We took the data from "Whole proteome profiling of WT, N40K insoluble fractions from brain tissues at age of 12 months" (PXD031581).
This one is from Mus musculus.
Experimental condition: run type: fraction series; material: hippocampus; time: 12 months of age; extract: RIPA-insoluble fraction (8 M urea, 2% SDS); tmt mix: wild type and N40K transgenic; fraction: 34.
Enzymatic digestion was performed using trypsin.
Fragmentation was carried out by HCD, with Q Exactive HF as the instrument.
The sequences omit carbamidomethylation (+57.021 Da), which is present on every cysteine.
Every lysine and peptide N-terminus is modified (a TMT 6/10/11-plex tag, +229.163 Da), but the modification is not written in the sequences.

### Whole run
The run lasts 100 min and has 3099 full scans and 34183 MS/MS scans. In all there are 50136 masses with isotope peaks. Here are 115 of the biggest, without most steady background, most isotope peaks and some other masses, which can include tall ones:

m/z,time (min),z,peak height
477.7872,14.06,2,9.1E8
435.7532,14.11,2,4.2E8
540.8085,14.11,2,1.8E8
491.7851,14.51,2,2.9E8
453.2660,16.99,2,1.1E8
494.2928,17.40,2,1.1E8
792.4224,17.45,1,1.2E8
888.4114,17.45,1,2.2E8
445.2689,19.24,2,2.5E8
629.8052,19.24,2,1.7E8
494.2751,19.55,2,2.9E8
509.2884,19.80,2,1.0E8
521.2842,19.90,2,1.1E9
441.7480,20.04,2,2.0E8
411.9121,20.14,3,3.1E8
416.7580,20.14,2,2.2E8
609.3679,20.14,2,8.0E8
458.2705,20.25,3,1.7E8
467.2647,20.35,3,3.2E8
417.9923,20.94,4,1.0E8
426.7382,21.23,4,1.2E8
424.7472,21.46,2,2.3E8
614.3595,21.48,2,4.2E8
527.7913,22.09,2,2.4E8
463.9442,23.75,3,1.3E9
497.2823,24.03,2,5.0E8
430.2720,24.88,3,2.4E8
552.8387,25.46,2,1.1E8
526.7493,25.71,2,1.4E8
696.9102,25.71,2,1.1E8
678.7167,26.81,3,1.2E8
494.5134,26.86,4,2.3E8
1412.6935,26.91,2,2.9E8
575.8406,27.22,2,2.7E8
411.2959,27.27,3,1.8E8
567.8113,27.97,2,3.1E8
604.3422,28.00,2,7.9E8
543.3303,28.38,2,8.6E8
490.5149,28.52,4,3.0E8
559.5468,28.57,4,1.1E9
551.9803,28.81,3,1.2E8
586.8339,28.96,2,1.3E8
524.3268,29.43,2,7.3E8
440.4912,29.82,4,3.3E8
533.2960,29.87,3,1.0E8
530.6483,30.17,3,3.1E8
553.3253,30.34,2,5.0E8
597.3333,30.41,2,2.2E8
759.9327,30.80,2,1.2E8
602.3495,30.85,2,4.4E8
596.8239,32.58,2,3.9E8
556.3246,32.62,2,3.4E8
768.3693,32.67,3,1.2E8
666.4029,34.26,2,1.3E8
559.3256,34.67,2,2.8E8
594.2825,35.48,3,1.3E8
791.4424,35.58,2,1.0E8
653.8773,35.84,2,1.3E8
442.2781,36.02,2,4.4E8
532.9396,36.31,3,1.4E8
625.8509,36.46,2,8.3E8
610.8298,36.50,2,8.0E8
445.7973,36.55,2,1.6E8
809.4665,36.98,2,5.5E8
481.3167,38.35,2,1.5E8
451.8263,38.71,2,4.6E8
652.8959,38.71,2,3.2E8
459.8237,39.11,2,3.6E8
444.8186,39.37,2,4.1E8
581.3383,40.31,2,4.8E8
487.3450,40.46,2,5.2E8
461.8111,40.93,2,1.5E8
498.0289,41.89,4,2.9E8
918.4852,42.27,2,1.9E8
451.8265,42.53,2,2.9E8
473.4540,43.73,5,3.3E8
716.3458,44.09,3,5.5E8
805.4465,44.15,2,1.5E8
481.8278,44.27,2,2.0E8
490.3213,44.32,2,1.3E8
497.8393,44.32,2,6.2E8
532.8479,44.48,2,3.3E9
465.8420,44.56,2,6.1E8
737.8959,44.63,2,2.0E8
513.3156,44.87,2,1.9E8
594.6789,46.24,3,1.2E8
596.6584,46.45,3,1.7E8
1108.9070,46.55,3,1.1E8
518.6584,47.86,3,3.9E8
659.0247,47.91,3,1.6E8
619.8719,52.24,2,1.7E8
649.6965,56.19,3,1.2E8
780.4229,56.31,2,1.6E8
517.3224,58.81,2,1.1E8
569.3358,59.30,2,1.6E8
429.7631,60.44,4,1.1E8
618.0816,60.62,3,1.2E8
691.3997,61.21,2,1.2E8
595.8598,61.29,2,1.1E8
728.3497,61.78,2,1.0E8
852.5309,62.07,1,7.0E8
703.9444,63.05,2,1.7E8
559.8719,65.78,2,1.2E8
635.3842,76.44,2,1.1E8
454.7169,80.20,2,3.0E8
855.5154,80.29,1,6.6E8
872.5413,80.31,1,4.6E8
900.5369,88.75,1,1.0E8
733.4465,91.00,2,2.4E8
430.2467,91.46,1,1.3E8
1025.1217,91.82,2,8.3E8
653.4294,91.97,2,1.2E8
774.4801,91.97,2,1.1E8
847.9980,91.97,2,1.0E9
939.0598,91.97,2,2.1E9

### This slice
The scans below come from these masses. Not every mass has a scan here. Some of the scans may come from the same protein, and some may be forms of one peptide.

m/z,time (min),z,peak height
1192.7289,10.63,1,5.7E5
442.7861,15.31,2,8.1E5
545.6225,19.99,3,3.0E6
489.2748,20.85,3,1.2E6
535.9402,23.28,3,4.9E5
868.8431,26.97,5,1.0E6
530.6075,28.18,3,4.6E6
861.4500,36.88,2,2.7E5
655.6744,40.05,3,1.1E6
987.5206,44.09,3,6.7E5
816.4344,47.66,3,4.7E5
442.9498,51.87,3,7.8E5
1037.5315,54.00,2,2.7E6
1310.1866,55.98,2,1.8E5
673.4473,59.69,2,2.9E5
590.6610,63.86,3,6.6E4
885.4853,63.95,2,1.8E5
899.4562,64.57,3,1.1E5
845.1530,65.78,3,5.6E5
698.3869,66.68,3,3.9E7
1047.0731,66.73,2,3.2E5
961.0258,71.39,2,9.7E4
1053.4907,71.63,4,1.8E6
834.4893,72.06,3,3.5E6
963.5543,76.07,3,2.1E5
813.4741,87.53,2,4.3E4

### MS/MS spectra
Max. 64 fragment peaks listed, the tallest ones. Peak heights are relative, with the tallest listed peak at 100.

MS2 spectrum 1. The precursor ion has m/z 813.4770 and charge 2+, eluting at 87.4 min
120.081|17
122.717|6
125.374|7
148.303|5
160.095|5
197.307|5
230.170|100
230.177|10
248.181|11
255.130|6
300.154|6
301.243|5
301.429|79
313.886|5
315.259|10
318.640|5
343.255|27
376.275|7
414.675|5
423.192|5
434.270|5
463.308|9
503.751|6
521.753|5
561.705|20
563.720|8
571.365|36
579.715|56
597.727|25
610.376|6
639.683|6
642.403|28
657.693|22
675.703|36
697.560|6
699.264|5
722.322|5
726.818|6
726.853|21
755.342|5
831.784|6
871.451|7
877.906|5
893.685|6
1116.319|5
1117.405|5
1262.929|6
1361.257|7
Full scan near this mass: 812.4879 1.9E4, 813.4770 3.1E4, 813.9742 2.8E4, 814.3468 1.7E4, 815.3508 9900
What each peak is: y1 376.28; y2 463.31; y3 610.38; y5 871.45; b1 343.26; b3 571.37; b4 642.40; a1 315.26; int. VEA 300.15; imm(F) 120.08; cleaved tag 230.17
Putative IDs:
  LVEAITCFSK (0.90)
Source protein: Cilia- and flagella-associated protein 61 (Cfap61, Q8CEL2)

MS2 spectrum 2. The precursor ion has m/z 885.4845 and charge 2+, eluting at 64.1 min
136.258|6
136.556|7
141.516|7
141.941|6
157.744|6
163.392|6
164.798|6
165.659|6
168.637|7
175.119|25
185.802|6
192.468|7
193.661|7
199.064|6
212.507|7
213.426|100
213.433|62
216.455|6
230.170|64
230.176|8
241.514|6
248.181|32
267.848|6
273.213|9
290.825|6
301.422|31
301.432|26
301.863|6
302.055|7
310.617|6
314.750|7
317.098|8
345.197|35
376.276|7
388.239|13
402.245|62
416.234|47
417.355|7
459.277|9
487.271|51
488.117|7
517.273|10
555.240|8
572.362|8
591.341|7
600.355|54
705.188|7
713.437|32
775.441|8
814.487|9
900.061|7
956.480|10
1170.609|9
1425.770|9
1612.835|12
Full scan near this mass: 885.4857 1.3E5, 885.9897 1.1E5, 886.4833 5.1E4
What each peak is: y1 175.12; y4 402.25; y5 517.27; y9 956.48; y11 1170.61; y14 1425.77; b1 345.20; b2 416.23; b3 487.27; b4 600.36; b5 713.44; b6 814.49; a2 388.24; a3 459.28; a4 572.36; int. PVNED 555.24; cleaved tag 230.17
Putative IDs:
  DAALLTPVNEDLGGR (0.99)
Source protein: Nidogen-2 (Nid2, O88322)

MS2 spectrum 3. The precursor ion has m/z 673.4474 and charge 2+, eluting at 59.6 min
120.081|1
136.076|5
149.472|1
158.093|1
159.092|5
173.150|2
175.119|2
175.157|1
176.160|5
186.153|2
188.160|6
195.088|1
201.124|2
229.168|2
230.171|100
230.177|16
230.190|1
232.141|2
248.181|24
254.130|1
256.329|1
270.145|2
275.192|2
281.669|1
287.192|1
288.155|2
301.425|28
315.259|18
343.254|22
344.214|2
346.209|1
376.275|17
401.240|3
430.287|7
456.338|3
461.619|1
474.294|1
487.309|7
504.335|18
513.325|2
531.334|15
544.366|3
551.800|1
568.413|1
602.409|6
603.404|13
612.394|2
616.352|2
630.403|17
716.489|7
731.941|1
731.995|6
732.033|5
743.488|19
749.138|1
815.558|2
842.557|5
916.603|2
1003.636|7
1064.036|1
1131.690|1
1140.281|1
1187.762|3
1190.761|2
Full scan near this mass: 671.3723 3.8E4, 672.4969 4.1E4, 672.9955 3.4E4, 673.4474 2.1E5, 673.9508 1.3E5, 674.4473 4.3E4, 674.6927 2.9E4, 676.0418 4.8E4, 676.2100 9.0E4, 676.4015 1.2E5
What each peak is: y1 376.28; y2 504.34; y3 603.40; y4 716.49; y5 815.56; y6 916.60; y7 1003.64; b1 343.25; b2 430.29; b3 531.33; b4 630.40; b5 743.49; b6 842.56; y2-NH3 487.31; b3-H2O 513.33; b4-H2O 612.39; a1 315.26; a4 602.41; int. TV 201.12; int. STV-H2O 270.15; int. STV 288.16; int. STVL 401.24; cleaved tag 230.17
Putative IDs:
  ISTVLVQK (0.99)
Source protein: DAN domain family member 5 (Dand5, Q76LW6)

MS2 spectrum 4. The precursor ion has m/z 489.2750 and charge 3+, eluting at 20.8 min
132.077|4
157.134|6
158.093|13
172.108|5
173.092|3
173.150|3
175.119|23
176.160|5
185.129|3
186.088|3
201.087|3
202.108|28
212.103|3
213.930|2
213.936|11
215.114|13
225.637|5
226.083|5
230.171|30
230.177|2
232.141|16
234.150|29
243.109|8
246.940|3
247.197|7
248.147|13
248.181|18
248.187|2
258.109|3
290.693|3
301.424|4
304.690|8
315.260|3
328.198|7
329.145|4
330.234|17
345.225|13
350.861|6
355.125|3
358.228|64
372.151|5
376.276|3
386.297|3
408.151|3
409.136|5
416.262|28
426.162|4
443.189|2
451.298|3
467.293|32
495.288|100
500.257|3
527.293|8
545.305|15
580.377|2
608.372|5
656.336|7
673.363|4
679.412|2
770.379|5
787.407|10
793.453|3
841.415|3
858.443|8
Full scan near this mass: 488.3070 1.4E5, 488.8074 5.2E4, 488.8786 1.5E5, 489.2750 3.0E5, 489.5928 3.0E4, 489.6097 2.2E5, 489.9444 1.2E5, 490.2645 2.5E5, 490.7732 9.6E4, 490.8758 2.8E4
What each peak is: y1 175.12; y2 232.14; y7 858.44; b1 358.23; b2 495.29; b2^2+ 248.15; b3 608.37; b3^2+ 304.69; y1-NH3 158.09; y2-NH3 215.11; y7-NH3 841.42; a1 330.23; a2 467.29; a3 580.38; cleaved tag 230.17
Putative IDs:
  QHIM[Oxidation]RHVSGR (0.90)
Source protein: Granuloma associated factor (Q61623)

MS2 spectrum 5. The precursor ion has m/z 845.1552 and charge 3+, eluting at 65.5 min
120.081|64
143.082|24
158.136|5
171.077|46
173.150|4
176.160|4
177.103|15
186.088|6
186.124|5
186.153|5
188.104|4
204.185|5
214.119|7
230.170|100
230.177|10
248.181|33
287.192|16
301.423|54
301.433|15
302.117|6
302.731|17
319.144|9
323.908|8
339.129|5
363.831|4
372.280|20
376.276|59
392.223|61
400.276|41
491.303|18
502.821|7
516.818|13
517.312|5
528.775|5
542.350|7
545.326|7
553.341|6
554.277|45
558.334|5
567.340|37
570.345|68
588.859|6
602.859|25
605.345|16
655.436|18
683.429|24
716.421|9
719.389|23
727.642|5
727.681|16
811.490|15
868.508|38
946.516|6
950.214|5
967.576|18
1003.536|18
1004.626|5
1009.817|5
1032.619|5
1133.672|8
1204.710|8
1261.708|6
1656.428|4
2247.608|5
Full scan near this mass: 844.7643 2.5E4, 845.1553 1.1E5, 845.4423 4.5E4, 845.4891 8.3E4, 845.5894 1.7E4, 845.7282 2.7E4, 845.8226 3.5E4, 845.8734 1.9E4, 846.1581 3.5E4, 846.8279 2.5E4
What each peak is: y1 376.28; y2 491.30; y3 605.35; y4 719.39; y6 946.52; y7 1003.54; b4 1032.62; b4^2+ 516.82; b5 1133.67; b5^2+ 567.34; b6 1204.71; b6^2+ 602.86; b8^2+ 716.42; b5-H2O^2+ 558.33; a4 1004.63; cleaved tag 230.17
Putative IDs:
  KW[Dioxidation]QVTAINVGNINNDK (0.85)
Source protein: Glutamate receptor 2 (Gria2, P23819)

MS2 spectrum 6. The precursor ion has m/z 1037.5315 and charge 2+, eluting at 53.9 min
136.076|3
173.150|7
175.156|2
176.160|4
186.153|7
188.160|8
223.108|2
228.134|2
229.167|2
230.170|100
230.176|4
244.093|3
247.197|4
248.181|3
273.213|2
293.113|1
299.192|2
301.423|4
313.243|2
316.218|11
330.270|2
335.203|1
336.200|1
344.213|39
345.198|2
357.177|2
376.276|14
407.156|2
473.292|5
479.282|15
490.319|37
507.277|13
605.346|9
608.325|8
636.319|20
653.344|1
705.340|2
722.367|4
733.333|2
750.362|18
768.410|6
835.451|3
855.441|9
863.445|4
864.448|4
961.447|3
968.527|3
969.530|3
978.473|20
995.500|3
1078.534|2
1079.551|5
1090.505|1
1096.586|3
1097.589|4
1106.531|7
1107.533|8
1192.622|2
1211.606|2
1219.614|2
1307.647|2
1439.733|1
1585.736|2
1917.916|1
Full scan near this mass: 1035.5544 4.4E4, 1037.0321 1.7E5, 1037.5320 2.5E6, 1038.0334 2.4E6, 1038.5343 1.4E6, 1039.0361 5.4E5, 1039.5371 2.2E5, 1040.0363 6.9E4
What each peak is: y1 376.28; y2 490.32; y3 605.35; y4 768.41; y5 855.44; y6 968.53; y7 1096.59; y8 1211.61; b1 344.21; b2 507.28; b3 636.32; b4 750.36; b5 863.45; b6 978.47; b7 1106.53; b8 1219.61; y2-NH3 473.29; y7-NH3 1079.55; b4-NH3 733.33; b6-NH3 961.45; a1 316.22; a2 479.28; a3 608.33; a4 722.37; a5 835.45; a7 1078.53; int. NL 228.13; int. EN 244.09; int. YE 293.11; int. ENL 357.18; int. YEN 407.16; imm(Y) 136.08; cleaved tag 230.17; b5 M+1 864.45; y6 M+1 969.53; y7 M+1 1097.59; b7 M+1 1107.53
Putative IDs:
  NYENLDQLSYDNK (0.99)
Source protein: Glutamate receptor (Grin1, A2AI21)

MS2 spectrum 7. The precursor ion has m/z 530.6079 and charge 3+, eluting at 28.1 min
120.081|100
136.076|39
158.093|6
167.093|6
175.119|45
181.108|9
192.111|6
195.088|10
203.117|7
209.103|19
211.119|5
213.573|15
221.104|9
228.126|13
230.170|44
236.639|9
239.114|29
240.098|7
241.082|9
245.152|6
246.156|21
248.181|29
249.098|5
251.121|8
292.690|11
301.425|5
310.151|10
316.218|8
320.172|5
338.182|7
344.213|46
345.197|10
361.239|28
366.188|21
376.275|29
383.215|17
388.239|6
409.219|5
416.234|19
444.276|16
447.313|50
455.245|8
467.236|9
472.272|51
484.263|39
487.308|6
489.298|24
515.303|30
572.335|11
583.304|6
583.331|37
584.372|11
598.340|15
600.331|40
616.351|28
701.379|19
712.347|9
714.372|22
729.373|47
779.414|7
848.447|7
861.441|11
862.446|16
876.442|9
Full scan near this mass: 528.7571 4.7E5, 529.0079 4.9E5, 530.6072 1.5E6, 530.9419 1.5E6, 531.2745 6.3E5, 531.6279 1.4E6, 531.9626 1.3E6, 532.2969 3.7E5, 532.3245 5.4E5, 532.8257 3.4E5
What each peak is: y1 175.12; y2 246.16; y3 383.22; y3^2+ 192.11; y4 484.26; y5 583.33; y6 714.37; y7 861.44; b1 344.21; b2 472.27; b3 600.33; b4 729.37; b5 876.44; y1-NH3 158.09; y3-NH3 366.19; y4-NH3 467.24; b2-NH3 455.25; b3-NH3 583.30; b4-NH3 712.35; a1 316.22; a2 444.28; a3 572.34; a4 701.38; a5 848.45; int. HA-CO 181.11; int. HA 209.10; int. TH-CO 211.12; int. TH-H2O 221.10; int. TH 239.11; int. THA 310.15; int. VTH-H2O 320.17; int. VTH 338.18; int. VTHA 409.22; imm(F) 120.08; cleaved tag 230.17
Putative IDs:
  NQQEFMVTHAR (0.99)
Source protein: Plasminogen receptor (KT) (Plgrkt, Q9D3P8)

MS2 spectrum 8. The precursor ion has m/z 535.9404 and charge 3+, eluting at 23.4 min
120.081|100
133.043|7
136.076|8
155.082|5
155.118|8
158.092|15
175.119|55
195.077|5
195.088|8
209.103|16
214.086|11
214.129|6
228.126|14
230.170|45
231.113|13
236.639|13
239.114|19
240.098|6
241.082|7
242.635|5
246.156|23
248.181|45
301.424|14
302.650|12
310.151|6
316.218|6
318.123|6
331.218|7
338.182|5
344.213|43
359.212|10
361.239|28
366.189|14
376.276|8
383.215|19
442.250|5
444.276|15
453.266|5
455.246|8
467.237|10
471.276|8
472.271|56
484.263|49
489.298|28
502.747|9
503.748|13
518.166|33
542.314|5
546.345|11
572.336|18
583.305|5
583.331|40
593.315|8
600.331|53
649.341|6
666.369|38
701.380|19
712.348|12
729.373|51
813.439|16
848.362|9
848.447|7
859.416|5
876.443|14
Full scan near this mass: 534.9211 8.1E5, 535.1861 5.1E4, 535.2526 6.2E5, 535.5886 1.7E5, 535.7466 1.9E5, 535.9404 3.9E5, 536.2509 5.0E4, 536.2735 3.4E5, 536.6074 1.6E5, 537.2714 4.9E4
Relative to scan 7, the neutral mass is about 16.00 Da heavier. The peaks in common include that scan's b3, b4, b5, y1, y2, y3, y4 and y5.
What each peak is: y1 175.12; y2 246.16; y3 383.22; y4 484.26; y4^2+ 242.64; y5 583.33; y8^2+ 503.75; b1 344.21; b2 472.27; b3 600.33; b4 729.37; b5 876.44; y1-NH3 158.09; y3-NH3 366.19; y4-NH3 467.24; y6-CH4SO 666.37; y7-CH4SO 813.44; b2-NH3 455.25; b3-NH3 583.31; b4-NH3 712.35; b5-NH3 859.42; a1 316.22; a2 444.28; a3 572.34; a4 701.38; a5 848.45; int. HA 209.10; int. TH 239.11; int. THA 310.15; int. VTH 338.18; imm(F) 120.08; cleaved tag 230.17
Putative IDs:
  NQQEFM[Oxidation]VTHAR (0.99)
Source protein: Plasminogen receptor (KT) (Plgrkt, Q9D3P8)

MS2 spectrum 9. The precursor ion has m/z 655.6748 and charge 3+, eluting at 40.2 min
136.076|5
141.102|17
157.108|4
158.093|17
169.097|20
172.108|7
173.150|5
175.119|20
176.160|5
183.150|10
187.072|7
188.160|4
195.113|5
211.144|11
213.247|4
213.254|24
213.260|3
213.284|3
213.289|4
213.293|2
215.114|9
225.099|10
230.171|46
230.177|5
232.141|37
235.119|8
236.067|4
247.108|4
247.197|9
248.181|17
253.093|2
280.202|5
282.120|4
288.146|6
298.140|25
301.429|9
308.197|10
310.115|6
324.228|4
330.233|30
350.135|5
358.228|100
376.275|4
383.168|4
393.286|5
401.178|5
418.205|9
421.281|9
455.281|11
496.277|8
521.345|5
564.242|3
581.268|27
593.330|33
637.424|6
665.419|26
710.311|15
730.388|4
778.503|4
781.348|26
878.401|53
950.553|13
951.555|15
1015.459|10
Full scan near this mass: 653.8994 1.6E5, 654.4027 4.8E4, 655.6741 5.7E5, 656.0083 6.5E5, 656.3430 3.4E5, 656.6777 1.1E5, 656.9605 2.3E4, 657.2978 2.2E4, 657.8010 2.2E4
What each peak is: y1 175.12; y2 232.14; y4 418.21; y5 581.27; y6 710.31; y7 781.35; y8 878.40; y9 1015.46; b1 358.23; b2 455.28; b4 665.42; b5 778.50; b7 950.55; y1-H2O 157.11; y1-NH3 158.09; y2-NH3 215.11; y4-NH3 401.18; y5-NH3 564.24; a1 330.23; a4 637.42; int. PA-CO 141.10; int. PA 169.10; int. PL-CO 183.15; int. GE 187.07; int. PP 195.11; int. PL 211.14; int. DH-CO 225.10; int. HP 235.12; int. DH 253.09; int. PAE 298.14; int. PPL 308.20; int. GDH 310.12; int. PLL 324.23; int. EYG 350.14; int. PPLL 421.28; int. PLLGD 496.28; int. PPLLGD 593.33; imm(Y) 136.08; cleaved tag 230.17; b7 M+1 951.56
Putative IDs:
  QPPLLGDHPAEYGEGR (0.99)
Source protein: a variant or close relative of Heterogeneous nuclear ribonucleoprotein L (Hnrnpl, Q8R081)

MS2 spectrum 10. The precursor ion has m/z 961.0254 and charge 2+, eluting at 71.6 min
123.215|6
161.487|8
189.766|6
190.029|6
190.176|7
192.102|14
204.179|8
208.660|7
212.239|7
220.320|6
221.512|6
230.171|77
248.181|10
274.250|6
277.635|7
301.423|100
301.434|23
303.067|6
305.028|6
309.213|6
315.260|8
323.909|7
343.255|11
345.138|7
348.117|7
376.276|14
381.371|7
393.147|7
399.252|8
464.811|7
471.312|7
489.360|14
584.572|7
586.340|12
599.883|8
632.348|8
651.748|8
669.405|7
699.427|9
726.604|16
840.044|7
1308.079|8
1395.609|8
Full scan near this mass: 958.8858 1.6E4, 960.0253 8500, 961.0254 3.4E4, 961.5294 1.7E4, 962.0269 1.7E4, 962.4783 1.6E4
What each peak is: y1 376.28; y2 489.36; b1 343.26; b2 471.31; b3 586.34; b4 699.43; a1 315.26; cleaved tag 230.17
Putative IDs:
  IQDLETENMELK (0.90)
Source protein: PTB domain-containing engulfment adapter protein 1 (Gulp1, Q8K2A1)

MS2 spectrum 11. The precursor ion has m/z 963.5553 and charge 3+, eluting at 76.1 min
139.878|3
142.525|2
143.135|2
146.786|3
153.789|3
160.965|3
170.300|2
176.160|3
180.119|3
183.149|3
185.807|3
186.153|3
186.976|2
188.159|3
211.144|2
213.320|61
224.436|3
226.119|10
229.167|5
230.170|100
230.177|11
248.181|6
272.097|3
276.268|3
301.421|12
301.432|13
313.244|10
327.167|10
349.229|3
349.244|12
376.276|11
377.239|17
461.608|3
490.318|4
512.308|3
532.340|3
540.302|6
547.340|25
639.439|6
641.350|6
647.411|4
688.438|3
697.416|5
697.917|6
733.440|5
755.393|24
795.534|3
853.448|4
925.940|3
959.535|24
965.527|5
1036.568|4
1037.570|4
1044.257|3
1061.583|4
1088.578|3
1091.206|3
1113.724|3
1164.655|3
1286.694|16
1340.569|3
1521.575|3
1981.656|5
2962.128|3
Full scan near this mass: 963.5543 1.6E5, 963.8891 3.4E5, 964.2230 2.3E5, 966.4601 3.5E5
What each peak is: y1 376.28; y2 490.32; y3 547.34; y5 733.44; y7 959.54; b1 377.24; b2 540.30; b3 641.35; b4 755.39; b6 965.53; b7 1036.57; b8^2+ 697.42; a1 349.24; a2 512.31; int. PQT 327.17; int. PIAK 639.44; cleaved tag 230.17; b8^2+ M+1 697.92; b7 M+1 1037.57
Putative IDs:
  FYTNPIAKPIPQTPESVGNK (0.99)
Source protein: Nuclear pore complex protein Nup98-Nup96 (Nup98, Q6PFD9)

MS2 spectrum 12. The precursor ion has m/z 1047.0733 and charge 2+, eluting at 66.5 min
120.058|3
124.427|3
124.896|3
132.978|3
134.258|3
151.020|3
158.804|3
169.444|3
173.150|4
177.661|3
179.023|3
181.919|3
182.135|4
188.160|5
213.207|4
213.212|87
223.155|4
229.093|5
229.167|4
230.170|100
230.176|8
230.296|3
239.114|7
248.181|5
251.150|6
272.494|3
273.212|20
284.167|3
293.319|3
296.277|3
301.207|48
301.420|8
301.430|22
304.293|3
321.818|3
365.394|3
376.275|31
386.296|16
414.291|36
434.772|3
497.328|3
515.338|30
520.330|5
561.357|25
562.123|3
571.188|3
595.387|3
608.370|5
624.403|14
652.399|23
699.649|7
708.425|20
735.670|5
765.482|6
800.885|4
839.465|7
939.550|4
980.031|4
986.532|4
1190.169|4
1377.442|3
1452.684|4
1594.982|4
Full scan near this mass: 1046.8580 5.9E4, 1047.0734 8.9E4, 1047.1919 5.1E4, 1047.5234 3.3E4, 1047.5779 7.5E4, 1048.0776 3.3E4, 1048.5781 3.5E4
What each peak is: y1 376.28; y3 561.36; y4 708.43; y5 839.47; y6 986.53; b1 301.21; b2 414.29; b3 515.34; b4 652.40; b5 765.48; b3-H2O 497.33; a1 273.21; a2 386.30; a4 624.40; cleaved tag 230.17
Putative IDs:
  AITHLNNNFMFGQK (0.99)
Source protein: Heterogeneous nuclear ribonucleoprotein L (Hnrnpl, Q8R081)

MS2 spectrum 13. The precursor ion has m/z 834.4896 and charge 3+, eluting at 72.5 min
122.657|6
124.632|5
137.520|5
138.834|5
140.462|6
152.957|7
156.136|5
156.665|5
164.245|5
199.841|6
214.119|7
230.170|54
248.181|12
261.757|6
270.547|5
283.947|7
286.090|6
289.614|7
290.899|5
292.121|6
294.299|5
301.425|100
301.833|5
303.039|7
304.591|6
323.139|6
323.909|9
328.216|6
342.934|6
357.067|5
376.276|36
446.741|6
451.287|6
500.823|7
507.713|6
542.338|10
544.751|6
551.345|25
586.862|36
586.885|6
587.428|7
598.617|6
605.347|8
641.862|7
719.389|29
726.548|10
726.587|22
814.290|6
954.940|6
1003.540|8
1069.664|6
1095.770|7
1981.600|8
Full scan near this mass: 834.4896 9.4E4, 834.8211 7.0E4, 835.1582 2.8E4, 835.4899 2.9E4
Relative to scan 5, the neutral mass is about 32.00 Da lighter. Shared peaks include scan 5's y1, y3, y4 and y7. Shifted by that mass, divided by the ion's charge: that scan's b4^2+ to 500.82, b5^2+ to 551.35, b6^2+ to 586.86.
What each peak is: y1 376.28; y3 605.35; y4 719.39; y7 1003.54; b1 587.43; b3^2+ 451.29; b4^2+ 500.82; b5^2+ 551.35; b6^2+ 586.86; b5-H2O^2+ 542.34; cleaved tag 230.17
Putative IDs:
  KWQVTAINVGNINNDK (0.99)
Source protein: Glutamate receptor 2 (Gria2, P23819)

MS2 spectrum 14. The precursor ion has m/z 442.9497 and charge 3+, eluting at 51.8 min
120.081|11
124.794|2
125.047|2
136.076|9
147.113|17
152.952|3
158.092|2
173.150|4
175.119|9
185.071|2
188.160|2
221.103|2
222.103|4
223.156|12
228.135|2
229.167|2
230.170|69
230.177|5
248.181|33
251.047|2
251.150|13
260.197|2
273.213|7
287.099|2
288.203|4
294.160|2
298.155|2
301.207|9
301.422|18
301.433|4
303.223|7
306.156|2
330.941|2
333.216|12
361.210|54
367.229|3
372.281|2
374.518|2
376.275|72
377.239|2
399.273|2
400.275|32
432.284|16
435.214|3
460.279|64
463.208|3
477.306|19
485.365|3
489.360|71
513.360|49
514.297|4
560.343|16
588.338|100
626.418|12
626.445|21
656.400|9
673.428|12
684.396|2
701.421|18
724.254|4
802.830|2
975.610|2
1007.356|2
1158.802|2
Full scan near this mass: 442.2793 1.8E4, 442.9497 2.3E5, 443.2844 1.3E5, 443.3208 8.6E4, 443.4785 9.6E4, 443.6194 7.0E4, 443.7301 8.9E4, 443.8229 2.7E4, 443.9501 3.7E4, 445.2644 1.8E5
What each peak is: y1 376.28; y2 489.36; y3 626.42; b1 361.21; b2 460.28; b3 588.34; b4 701.42; b4-NH3 684.40; a1 333.22; a2 432.28; a3 560.34; a4 673.43; int. LH-CO 223.16; int. VQ 228.14; int. LH 251.15; cleaved tag 230.17
Putative IDs:
  MVQLHLK (0.98)
Source protein: Transcription factor 4 (Tcf4, Q60722)

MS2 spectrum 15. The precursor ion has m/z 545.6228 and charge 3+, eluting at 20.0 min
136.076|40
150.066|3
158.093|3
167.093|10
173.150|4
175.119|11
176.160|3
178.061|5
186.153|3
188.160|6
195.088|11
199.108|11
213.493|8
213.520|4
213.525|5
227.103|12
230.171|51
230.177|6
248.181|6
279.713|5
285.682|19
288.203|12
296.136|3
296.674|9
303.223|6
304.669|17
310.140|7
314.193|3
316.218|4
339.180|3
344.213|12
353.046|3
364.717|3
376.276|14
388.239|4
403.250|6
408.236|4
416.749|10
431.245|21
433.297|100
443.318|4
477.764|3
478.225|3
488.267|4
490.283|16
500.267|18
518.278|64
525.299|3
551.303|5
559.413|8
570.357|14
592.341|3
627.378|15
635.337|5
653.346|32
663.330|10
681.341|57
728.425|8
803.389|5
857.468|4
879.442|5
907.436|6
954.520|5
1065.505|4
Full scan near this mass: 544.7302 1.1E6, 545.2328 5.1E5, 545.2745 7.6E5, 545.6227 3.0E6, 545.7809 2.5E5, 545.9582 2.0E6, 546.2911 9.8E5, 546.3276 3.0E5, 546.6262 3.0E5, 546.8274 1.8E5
What each peak is: y1 376.28; y2 433.30; y3 570.36; y3^2+ 285.68; y4 627.38; y4^2+ 314.19; y5 728.43; y5^2+ 364.72; y6 857.47; y7 954.52; y7^2+ 477.76; b1 344.21; b2 431.25; b3 518.28; b4 681.34; b6 907.44; b8 1065.51; b3-H2O 500.27; b4-H2O 663.33; a1 316.22; a2 403.25; a3 490.28; a4 653.35; a6 879.44; int. GH-CO 167.09; int. GH 195.09; int. PE-CO 199.11; int. PE 227.10; int. TGH 296.14; imm(Y) 136.08; cleaved tag 230.17
Putative IDs:
  NSSYPETGHGK (0.99)
Source protein: Cyclin-dependent kinase 17 (Cdk17, Q8K0D0)

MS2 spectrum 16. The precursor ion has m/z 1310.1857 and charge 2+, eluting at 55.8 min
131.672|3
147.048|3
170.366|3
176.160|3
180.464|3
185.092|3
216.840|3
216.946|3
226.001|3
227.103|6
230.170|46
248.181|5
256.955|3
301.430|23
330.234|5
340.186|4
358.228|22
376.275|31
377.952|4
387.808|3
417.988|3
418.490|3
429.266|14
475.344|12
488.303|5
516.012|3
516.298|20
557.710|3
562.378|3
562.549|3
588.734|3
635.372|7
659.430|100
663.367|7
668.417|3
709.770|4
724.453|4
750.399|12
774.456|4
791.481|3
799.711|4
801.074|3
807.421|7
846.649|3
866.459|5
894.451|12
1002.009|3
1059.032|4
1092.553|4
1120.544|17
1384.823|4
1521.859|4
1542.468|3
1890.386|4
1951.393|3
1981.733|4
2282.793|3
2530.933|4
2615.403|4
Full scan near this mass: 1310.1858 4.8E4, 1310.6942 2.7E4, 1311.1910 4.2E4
What each peak is: y1 376.28; y2 475.34; y3 562.38; y4 659.43; y5 774.46; b1 358.23; b2 429.27; b3 516.30; b4 663.37; b5 750.40; b6 807.42; b7 894.45; b9 1120.54; a1 330.23; a3 488.30; a4 635.37; a7 866.46; a9 1092.55; int. SP 185.09; int. PE 227.10; int. PEI 340.19; cleaved tag 230.17
Putative IDs:
  QASFSGSPEIAQGEAGVDPSVK (0.99)
Source protein: Transcription factor HIVEP2 (Hivep2, Q3UHF7)

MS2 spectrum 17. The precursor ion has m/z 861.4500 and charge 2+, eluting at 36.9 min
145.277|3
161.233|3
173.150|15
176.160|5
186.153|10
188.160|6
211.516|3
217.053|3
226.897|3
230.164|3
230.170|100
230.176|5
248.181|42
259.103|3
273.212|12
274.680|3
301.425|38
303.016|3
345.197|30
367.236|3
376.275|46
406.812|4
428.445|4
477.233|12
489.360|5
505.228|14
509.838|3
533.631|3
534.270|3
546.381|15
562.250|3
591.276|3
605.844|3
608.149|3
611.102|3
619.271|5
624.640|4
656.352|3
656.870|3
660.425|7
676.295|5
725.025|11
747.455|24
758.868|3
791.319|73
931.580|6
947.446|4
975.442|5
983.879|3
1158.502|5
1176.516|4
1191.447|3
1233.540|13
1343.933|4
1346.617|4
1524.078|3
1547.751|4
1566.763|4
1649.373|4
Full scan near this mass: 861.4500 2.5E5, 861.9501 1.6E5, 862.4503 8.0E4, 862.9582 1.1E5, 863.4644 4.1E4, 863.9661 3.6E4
What each peak is: y1 376.28; y2 489.36; y3 546.38; y4 660.43; y5 747.46; y7 931.58; b1 345.20; b2 505.23; b3 562.25; b4 619.27; b5 676.30; b6 791.32; b8 975.44; b10 1176.52; b11 1233.54; b12 1346.62; b10-H2O 1158.50; a2 477.23; a4 591.28; a8 947.45; int. SNG 259.10; cleaved tag 230.17
Putative IDs:
  DCGGGDALSNGIK (0.99)
Source protein: Oxysterol-binding protein-related protein 1 (Osbpl1a, Q91XL9)

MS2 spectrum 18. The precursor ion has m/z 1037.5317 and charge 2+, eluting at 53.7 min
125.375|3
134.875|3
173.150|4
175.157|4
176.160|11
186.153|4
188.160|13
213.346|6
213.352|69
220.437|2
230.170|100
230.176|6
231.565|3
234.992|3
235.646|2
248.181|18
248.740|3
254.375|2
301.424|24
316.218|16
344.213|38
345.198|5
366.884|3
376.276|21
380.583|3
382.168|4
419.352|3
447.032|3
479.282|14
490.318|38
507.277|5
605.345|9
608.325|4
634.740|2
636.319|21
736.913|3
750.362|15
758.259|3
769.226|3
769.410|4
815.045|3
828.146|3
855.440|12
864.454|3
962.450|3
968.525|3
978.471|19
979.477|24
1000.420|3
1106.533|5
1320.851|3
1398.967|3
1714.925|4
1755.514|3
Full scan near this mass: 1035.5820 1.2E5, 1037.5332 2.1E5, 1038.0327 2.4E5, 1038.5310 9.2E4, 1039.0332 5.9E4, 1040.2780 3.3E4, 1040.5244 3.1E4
The same precursor as scan 6 and at about the same time. Recurring here: scan 6's b4, b6, b7, y1, y2, y3, y5 and y6.
What each peak is: y1 376.28; y2 490.32; y3 605.35; y5 855.44; y6 968.53; b1 344.21; b2 507.28; b3 636.32; b4 750.36; b6 978.47; b7 1106.53; a1 316.22; a2 479.28; a3 608.33; cleaved tag 230.17
Putative IDs:
  NYENLDQLSYDNK (0.99)
Source protein: Glutamate receptor (Grin1, A2AI21)

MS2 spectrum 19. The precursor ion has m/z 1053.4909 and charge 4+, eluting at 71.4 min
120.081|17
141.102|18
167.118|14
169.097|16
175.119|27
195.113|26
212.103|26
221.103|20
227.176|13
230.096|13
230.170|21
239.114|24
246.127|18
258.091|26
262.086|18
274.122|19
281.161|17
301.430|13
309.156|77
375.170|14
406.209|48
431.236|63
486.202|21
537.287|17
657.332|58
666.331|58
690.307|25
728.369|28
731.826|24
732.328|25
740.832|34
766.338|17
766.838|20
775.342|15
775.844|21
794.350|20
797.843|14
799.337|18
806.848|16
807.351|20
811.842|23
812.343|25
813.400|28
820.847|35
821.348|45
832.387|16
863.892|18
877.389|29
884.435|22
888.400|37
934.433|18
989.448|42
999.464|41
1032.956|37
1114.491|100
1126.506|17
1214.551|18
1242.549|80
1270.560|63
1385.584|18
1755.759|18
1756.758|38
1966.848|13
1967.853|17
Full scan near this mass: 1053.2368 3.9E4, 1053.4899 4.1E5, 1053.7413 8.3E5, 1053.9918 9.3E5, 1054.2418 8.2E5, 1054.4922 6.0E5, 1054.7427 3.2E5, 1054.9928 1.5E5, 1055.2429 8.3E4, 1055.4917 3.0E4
What each peak is: y1 175.12; y4 431.24; y6 657.33; y7 728.37; y8 888.40; y9 989.45; y10 1126.51; y12 1270.56; y13 1385.58; y16 1755.76; y18 1966.85; b3 537.29; b4 666.33; b5 813.40; b6 884.44; b7 999.46; b8 1114.49; b9 1242.55; b10^2+ 690.31; b11^2+ 740.83; b12^2+ 820.85; b13^2+ 877.39; y15-NH3^2+ 821.35; b11-H2O^2+ 731.83; b12-H2O^2+ 811.84; a9 1214.55; int. AP-CO 141.10; int. PP-CO 167.12; int. AP 169.10; int. PP 195.11; int. PN 212.10; int. HT-H2O 221.10; int. IL 227.18; int. PC-CO 230.10; int. HT 239.11; int. CI-CO 246.13; int. PC 258.09; int. TC 262.09; int. CI 274.12; int. PPN 309.16; int. TCI 375.17; int. PPPN 406.21; int. PCLD 486.20; imm(F) 120.08; cleaved tag 230.17; b11-H2O^2+ M+1 732.33; b12-H2O^2+ M+1 812.34; y16 M+1 1756.76; y18 M+1 1967.85
Putative IDs:
  SGYEFADDQHTCILIAPPPNPCLDGSHTCAPEGQAR (0.99)
Source protein: Nidogen-2 (Nid2, O88322)

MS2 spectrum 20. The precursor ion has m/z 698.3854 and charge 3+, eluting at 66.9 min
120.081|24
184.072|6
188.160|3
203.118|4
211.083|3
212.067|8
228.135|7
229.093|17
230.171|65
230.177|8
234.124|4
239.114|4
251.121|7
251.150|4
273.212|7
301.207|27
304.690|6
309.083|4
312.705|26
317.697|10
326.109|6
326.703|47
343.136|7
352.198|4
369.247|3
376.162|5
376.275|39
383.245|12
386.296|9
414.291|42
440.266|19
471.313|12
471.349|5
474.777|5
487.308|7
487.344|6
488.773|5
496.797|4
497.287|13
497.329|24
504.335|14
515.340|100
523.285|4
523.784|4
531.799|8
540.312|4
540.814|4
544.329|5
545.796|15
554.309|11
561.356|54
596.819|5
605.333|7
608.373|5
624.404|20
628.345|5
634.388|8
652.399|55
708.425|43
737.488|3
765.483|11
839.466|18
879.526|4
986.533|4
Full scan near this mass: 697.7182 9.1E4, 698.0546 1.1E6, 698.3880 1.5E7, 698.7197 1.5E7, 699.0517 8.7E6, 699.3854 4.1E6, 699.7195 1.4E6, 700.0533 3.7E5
The same neutral mass as scan 12, in a different charge state and at about the same time. Shared peaks include scan 12's b3, b4, b5, y1, y3, y4, y5 and y6.
What each peak is: y1 376.28; y2 504.34; y3 561.36; y4 708.43; y5 839.47; y6 986.53; b1 301.21; b2 414.29; b3 515.34; b4 652.40; b4^2+ 326.70; b5 765.48; b5^2+ 383.25; b6 879.53; b6^2+ 440.27; b7^2+ 497.29; b8^2+ 554.31; y2-NH3 487.31; y3-NH3 544.33; b3-H2O 497.33; b4-H2O 634.39; b4-H2O^2+ 317.70; b7-NH3^2+ 488.77; b8-NH3^2+ 545.80; a1 273.21; a2 386.30; a3 487.34; a4 624.40; a5 737.49; int. LN 228.14; int. NN 229.09; int. TH 239.11; int. HL 251.15; int. NNN 343.14; int. ITH 352.20; int. NNF 376.16; imm(F) 120.08; cleaved tag 230.17
Putative IDs:
  AITHLNNNFMFGQK (0.99)
Source protein: Heterogeneous nuclear ribonucleoprotein L (Hnrnpl, Q8R081)

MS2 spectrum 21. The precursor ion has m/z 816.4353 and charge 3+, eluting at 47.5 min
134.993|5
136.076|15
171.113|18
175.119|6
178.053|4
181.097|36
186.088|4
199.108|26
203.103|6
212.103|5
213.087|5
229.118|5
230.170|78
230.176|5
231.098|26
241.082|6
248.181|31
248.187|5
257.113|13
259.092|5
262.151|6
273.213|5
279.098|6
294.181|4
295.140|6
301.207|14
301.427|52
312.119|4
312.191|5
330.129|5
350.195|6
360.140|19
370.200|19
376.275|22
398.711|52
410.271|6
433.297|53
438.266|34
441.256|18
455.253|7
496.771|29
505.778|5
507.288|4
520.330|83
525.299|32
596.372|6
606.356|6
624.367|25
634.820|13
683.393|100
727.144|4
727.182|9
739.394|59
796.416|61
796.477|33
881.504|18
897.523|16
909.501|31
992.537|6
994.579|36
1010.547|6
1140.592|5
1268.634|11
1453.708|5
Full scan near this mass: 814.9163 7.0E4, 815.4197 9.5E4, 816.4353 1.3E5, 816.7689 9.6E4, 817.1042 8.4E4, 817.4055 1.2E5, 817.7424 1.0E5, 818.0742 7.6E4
What each peak is: y1 376.28; y2 433.30; y3 520.33; y4 683.39; y5 796.48; y6 897.52; y7 994.58; b1 301.21; b2 438.27; b3 525.30; b4 624.37; b5 739.39; b5^2+ 370.20; b6 796.42; b6^2+ 398.71; b7 909.50; b7^2+ 455.25; b8 1010.55; b8^2+ 505.78; b10 1268.63; b10^2+ 634.82; b12 1453.71; b3-H2O 507.29; b4-H2O 606.36; b8-H2O 992.54; b8-H2O^2+ 496.77; a1 273.21; a2 410.27; a4 596.37; a7 881.50; int. GI 171.11; int. PT-H2O 181.10; int. AN 186.09; int. PT 199.11; int. TE-CO 203.10; int. NP 212.10; int. TE-H2O 213.09; int. TE 231.10; int. EE-H2O 241.08; int. EE 259.09; int. PTI-H2O 294.18; int. EEA-H2O 312.12; int. PTI 312.19; int. EEA 330.13; int. TEE 360.14; imm(Y) 136.08; cleaved tag 230.17
Putative IDs:
  AHSVN[Deamidated]GITEEANPTIYSGK (0.99)
Source protein: Cold shock domain-containing protein E1 (Csde1, Q91W50)

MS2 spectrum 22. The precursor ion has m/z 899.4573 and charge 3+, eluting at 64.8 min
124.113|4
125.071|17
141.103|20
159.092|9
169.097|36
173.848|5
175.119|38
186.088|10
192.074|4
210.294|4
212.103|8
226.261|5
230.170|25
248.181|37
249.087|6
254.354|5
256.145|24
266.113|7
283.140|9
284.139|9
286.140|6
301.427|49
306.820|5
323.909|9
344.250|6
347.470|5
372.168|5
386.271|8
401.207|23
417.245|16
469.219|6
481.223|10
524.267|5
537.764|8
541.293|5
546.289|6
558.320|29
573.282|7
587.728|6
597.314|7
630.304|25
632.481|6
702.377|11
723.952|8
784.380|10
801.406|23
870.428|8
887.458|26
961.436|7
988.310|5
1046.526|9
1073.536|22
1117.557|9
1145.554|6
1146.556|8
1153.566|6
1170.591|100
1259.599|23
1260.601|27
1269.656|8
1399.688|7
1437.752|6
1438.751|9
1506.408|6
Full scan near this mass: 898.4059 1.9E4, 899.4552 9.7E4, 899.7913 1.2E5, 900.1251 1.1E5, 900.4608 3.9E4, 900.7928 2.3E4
What each peak is: y1 175.12; y3 417.25; y4 546.29; y6 702.38; y8 887.46; y9 1073.54; y10 1170.59; y11 1269.66; y13 1437.75; b1 386.27; b3 558.32; b6 801.41; b6^2+ 401.21; b7 961.44; b7^2+ 481.22; b8^2+ 537.76; b9 1145.55; b9^2+ 573.28; b10 1259.60; b10^2+ 630.30; y8-NH3 870.43; y10-NH3 1153.57; b3-NH3 541.29; b6-NH3 784.38; a9 1117.56; int. PA-CO 141.10; int. PA 169.10; int. AN 186.09; int. NP 212.10; int. PW-CO 256.15; int. ANP 283.14; int. PW 284.14; int. GVE 286.14; int. WGQ 372.17; int. PWGQ 469.22; imm(W) 159.09; cleaved tag 230.17; b9 M+1 1146.56; b10 M+1 1260.60; y13 M+1 1438.75
Putative IDs:
  RGN[Deamidated]AGDCLANPAVPWGQGVEIER (0.95)
Source protein: Glutamate receptor 2 (Gria2, P23819)

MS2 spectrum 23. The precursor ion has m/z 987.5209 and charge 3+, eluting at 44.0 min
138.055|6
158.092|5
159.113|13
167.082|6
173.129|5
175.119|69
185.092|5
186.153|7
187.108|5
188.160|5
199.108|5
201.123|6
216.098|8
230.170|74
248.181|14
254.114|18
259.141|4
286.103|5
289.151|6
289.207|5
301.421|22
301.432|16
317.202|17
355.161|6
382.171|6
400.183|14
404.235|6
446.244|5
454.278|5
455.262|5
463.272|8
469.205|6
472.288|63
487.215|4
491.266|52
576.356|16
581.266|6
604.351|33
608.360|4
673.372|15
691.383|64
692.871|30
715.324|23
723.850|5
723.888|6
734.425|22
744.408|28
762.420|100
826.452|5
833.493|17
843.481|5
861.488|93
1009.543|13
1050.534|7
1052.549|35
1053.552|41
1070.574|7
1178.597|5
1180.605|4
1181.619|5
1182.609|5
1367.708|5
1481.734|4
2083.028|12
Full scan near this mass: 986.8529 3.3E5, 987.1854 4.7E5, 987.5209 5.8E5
What each peak is: y1 175.12; y4 472.29; y7 843.48; b1 317.20; b2 404.24; b3 491.27; b4 604.35; b5 691.38; b6 762.42; b7 861.49; y1-NH3 158.09; y2-NH3 259.14; y4-H2O 454.28; y4-NH3 455.26; y7-NH3 826.45; y9-NH3 1052.55; y10-NH3 1180.61; y13-NH3 1481.73; b5-H2O 673.37; b6-H2O 744.41; a1 289.21; a3 463.27; a4 576.36; a6 734.43; a7 833.49; int. SV-CO 159.11; int. PS-H2O 167.08; int. SI-CO 173.13; int. PS 185.09; int. SV 187.11; int. SI 201.12; int. SQ 216.10; int. QPE 355.16; int. PSSQ 400.18; int. PSSQS 487.22; cleaved tag 230.17; y9-NH3 M+1 1053.55
Putative IDs:
  SSSISAVPSSQSLDSVQPEQSRPVTR selected as M+2 (0.85)
Source protein: Microtubule-associated tumor suppressor candidate 2 homolog (Mtus2, Q3UHD3)

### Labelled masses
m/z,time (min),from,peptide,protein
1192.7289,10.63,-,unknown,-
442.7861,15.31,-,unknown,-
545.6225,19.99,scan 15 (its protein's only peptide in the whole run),NSSYPETGHGK,Cdk17 (rests on one peptide)
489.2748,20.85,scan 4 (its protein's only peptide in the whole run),QHIM[Oxidation]RHVSGR,Granuloma associated factor (Q61623) (rests on one peptide)
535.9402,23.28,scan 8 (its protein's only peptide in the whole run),NQQEFM[Oxidation]VTHAR,Plgrkt (rests on one peptide)
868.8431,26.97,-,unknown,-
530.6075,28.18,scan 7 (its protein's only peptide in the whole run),NQQEFMVTHAR,Plgrkt (rests on one peptide)
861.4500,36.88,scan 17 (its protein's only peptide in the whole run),DCGGGDALSNGIK,Osbpl1a (rests on one peptide)
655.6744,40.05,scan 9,QPPLLGDHPAEYGEGR,a variant or close relative of Hnrnpl
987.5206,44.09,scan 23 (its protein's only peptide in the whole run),SSSISAVPSSQSLDSVQPEQSRPVTR selected as M+2,Mtus2 (rests on one peptide)
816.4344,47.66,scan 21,AHSVN[Deamidated]GITEEANPTIYSGK,Csde1
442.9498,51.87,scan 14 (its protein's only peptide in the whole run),MVQLHLK,Tcf4 (rests on one peptide)
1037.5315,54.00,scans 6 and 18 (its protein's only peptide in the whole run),NYENLDQLSYDNK,Grin1 (rests on one peptide)
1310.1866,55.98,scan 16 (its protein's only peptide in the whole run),QASFSGSPEIAQGEAGVDPSVK,Hivep2 (rests on one peptide)
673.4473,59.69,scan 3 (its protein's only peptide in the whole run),ISTVLVQK,Dand5 (rests on one peptide)
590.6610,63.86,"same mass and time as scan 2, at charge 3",DAALLTPVNEDLGGR,Nid2
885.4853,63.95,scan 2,DAALLTPVNEDLGGR,Nid2
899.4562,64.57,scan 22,RGN[Deamidated]AGDCLANPAVPWGQGVEIER,Gria2
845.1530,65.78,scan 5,KW[Dioxidation]QVTAINVGNINNDK,Gria2
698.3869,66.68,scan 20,AITHLNNNFMFGQK,Hnrnpl
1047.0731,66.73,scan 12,AITHLNNNFMFGQK,Hnrnpl
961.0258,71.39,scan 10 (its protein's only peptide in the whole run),IQDLETENMELK,Gulp1 (rests on one peptide)
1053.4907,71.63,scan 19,SGYEFADDQHTCILIAPPPNPCLDGSHTCAPEGQAR,Nid2
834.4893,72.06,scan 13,KWQVTAINVGNINNDK,Gria2
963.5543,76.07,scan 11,FYTNPIAKPIPQTPESVGNK,Nup98
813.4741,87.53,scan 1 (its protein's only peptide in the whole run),LVEAITCFSK,Cfap61 (rests on one peptide)

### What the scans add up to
- Scans 2 and 19: 2 peptides of Nidogen-2 (Nid2, O88322). These scans cover residues 428-442 and 854-889 of its 1403 residues.
- Scans 5, 13 and 22: 2 peptides of Glutamate receptor 2 (Gria2, P23819). These scans cover residues 172-187 and 324-346 of its 883 residues.
- Scans 9, 12 and 20: 2 peptides of Heterogeneous nuclear ribonucleoprotein L (Hnrnpl, Q8R081) or of its close relatives.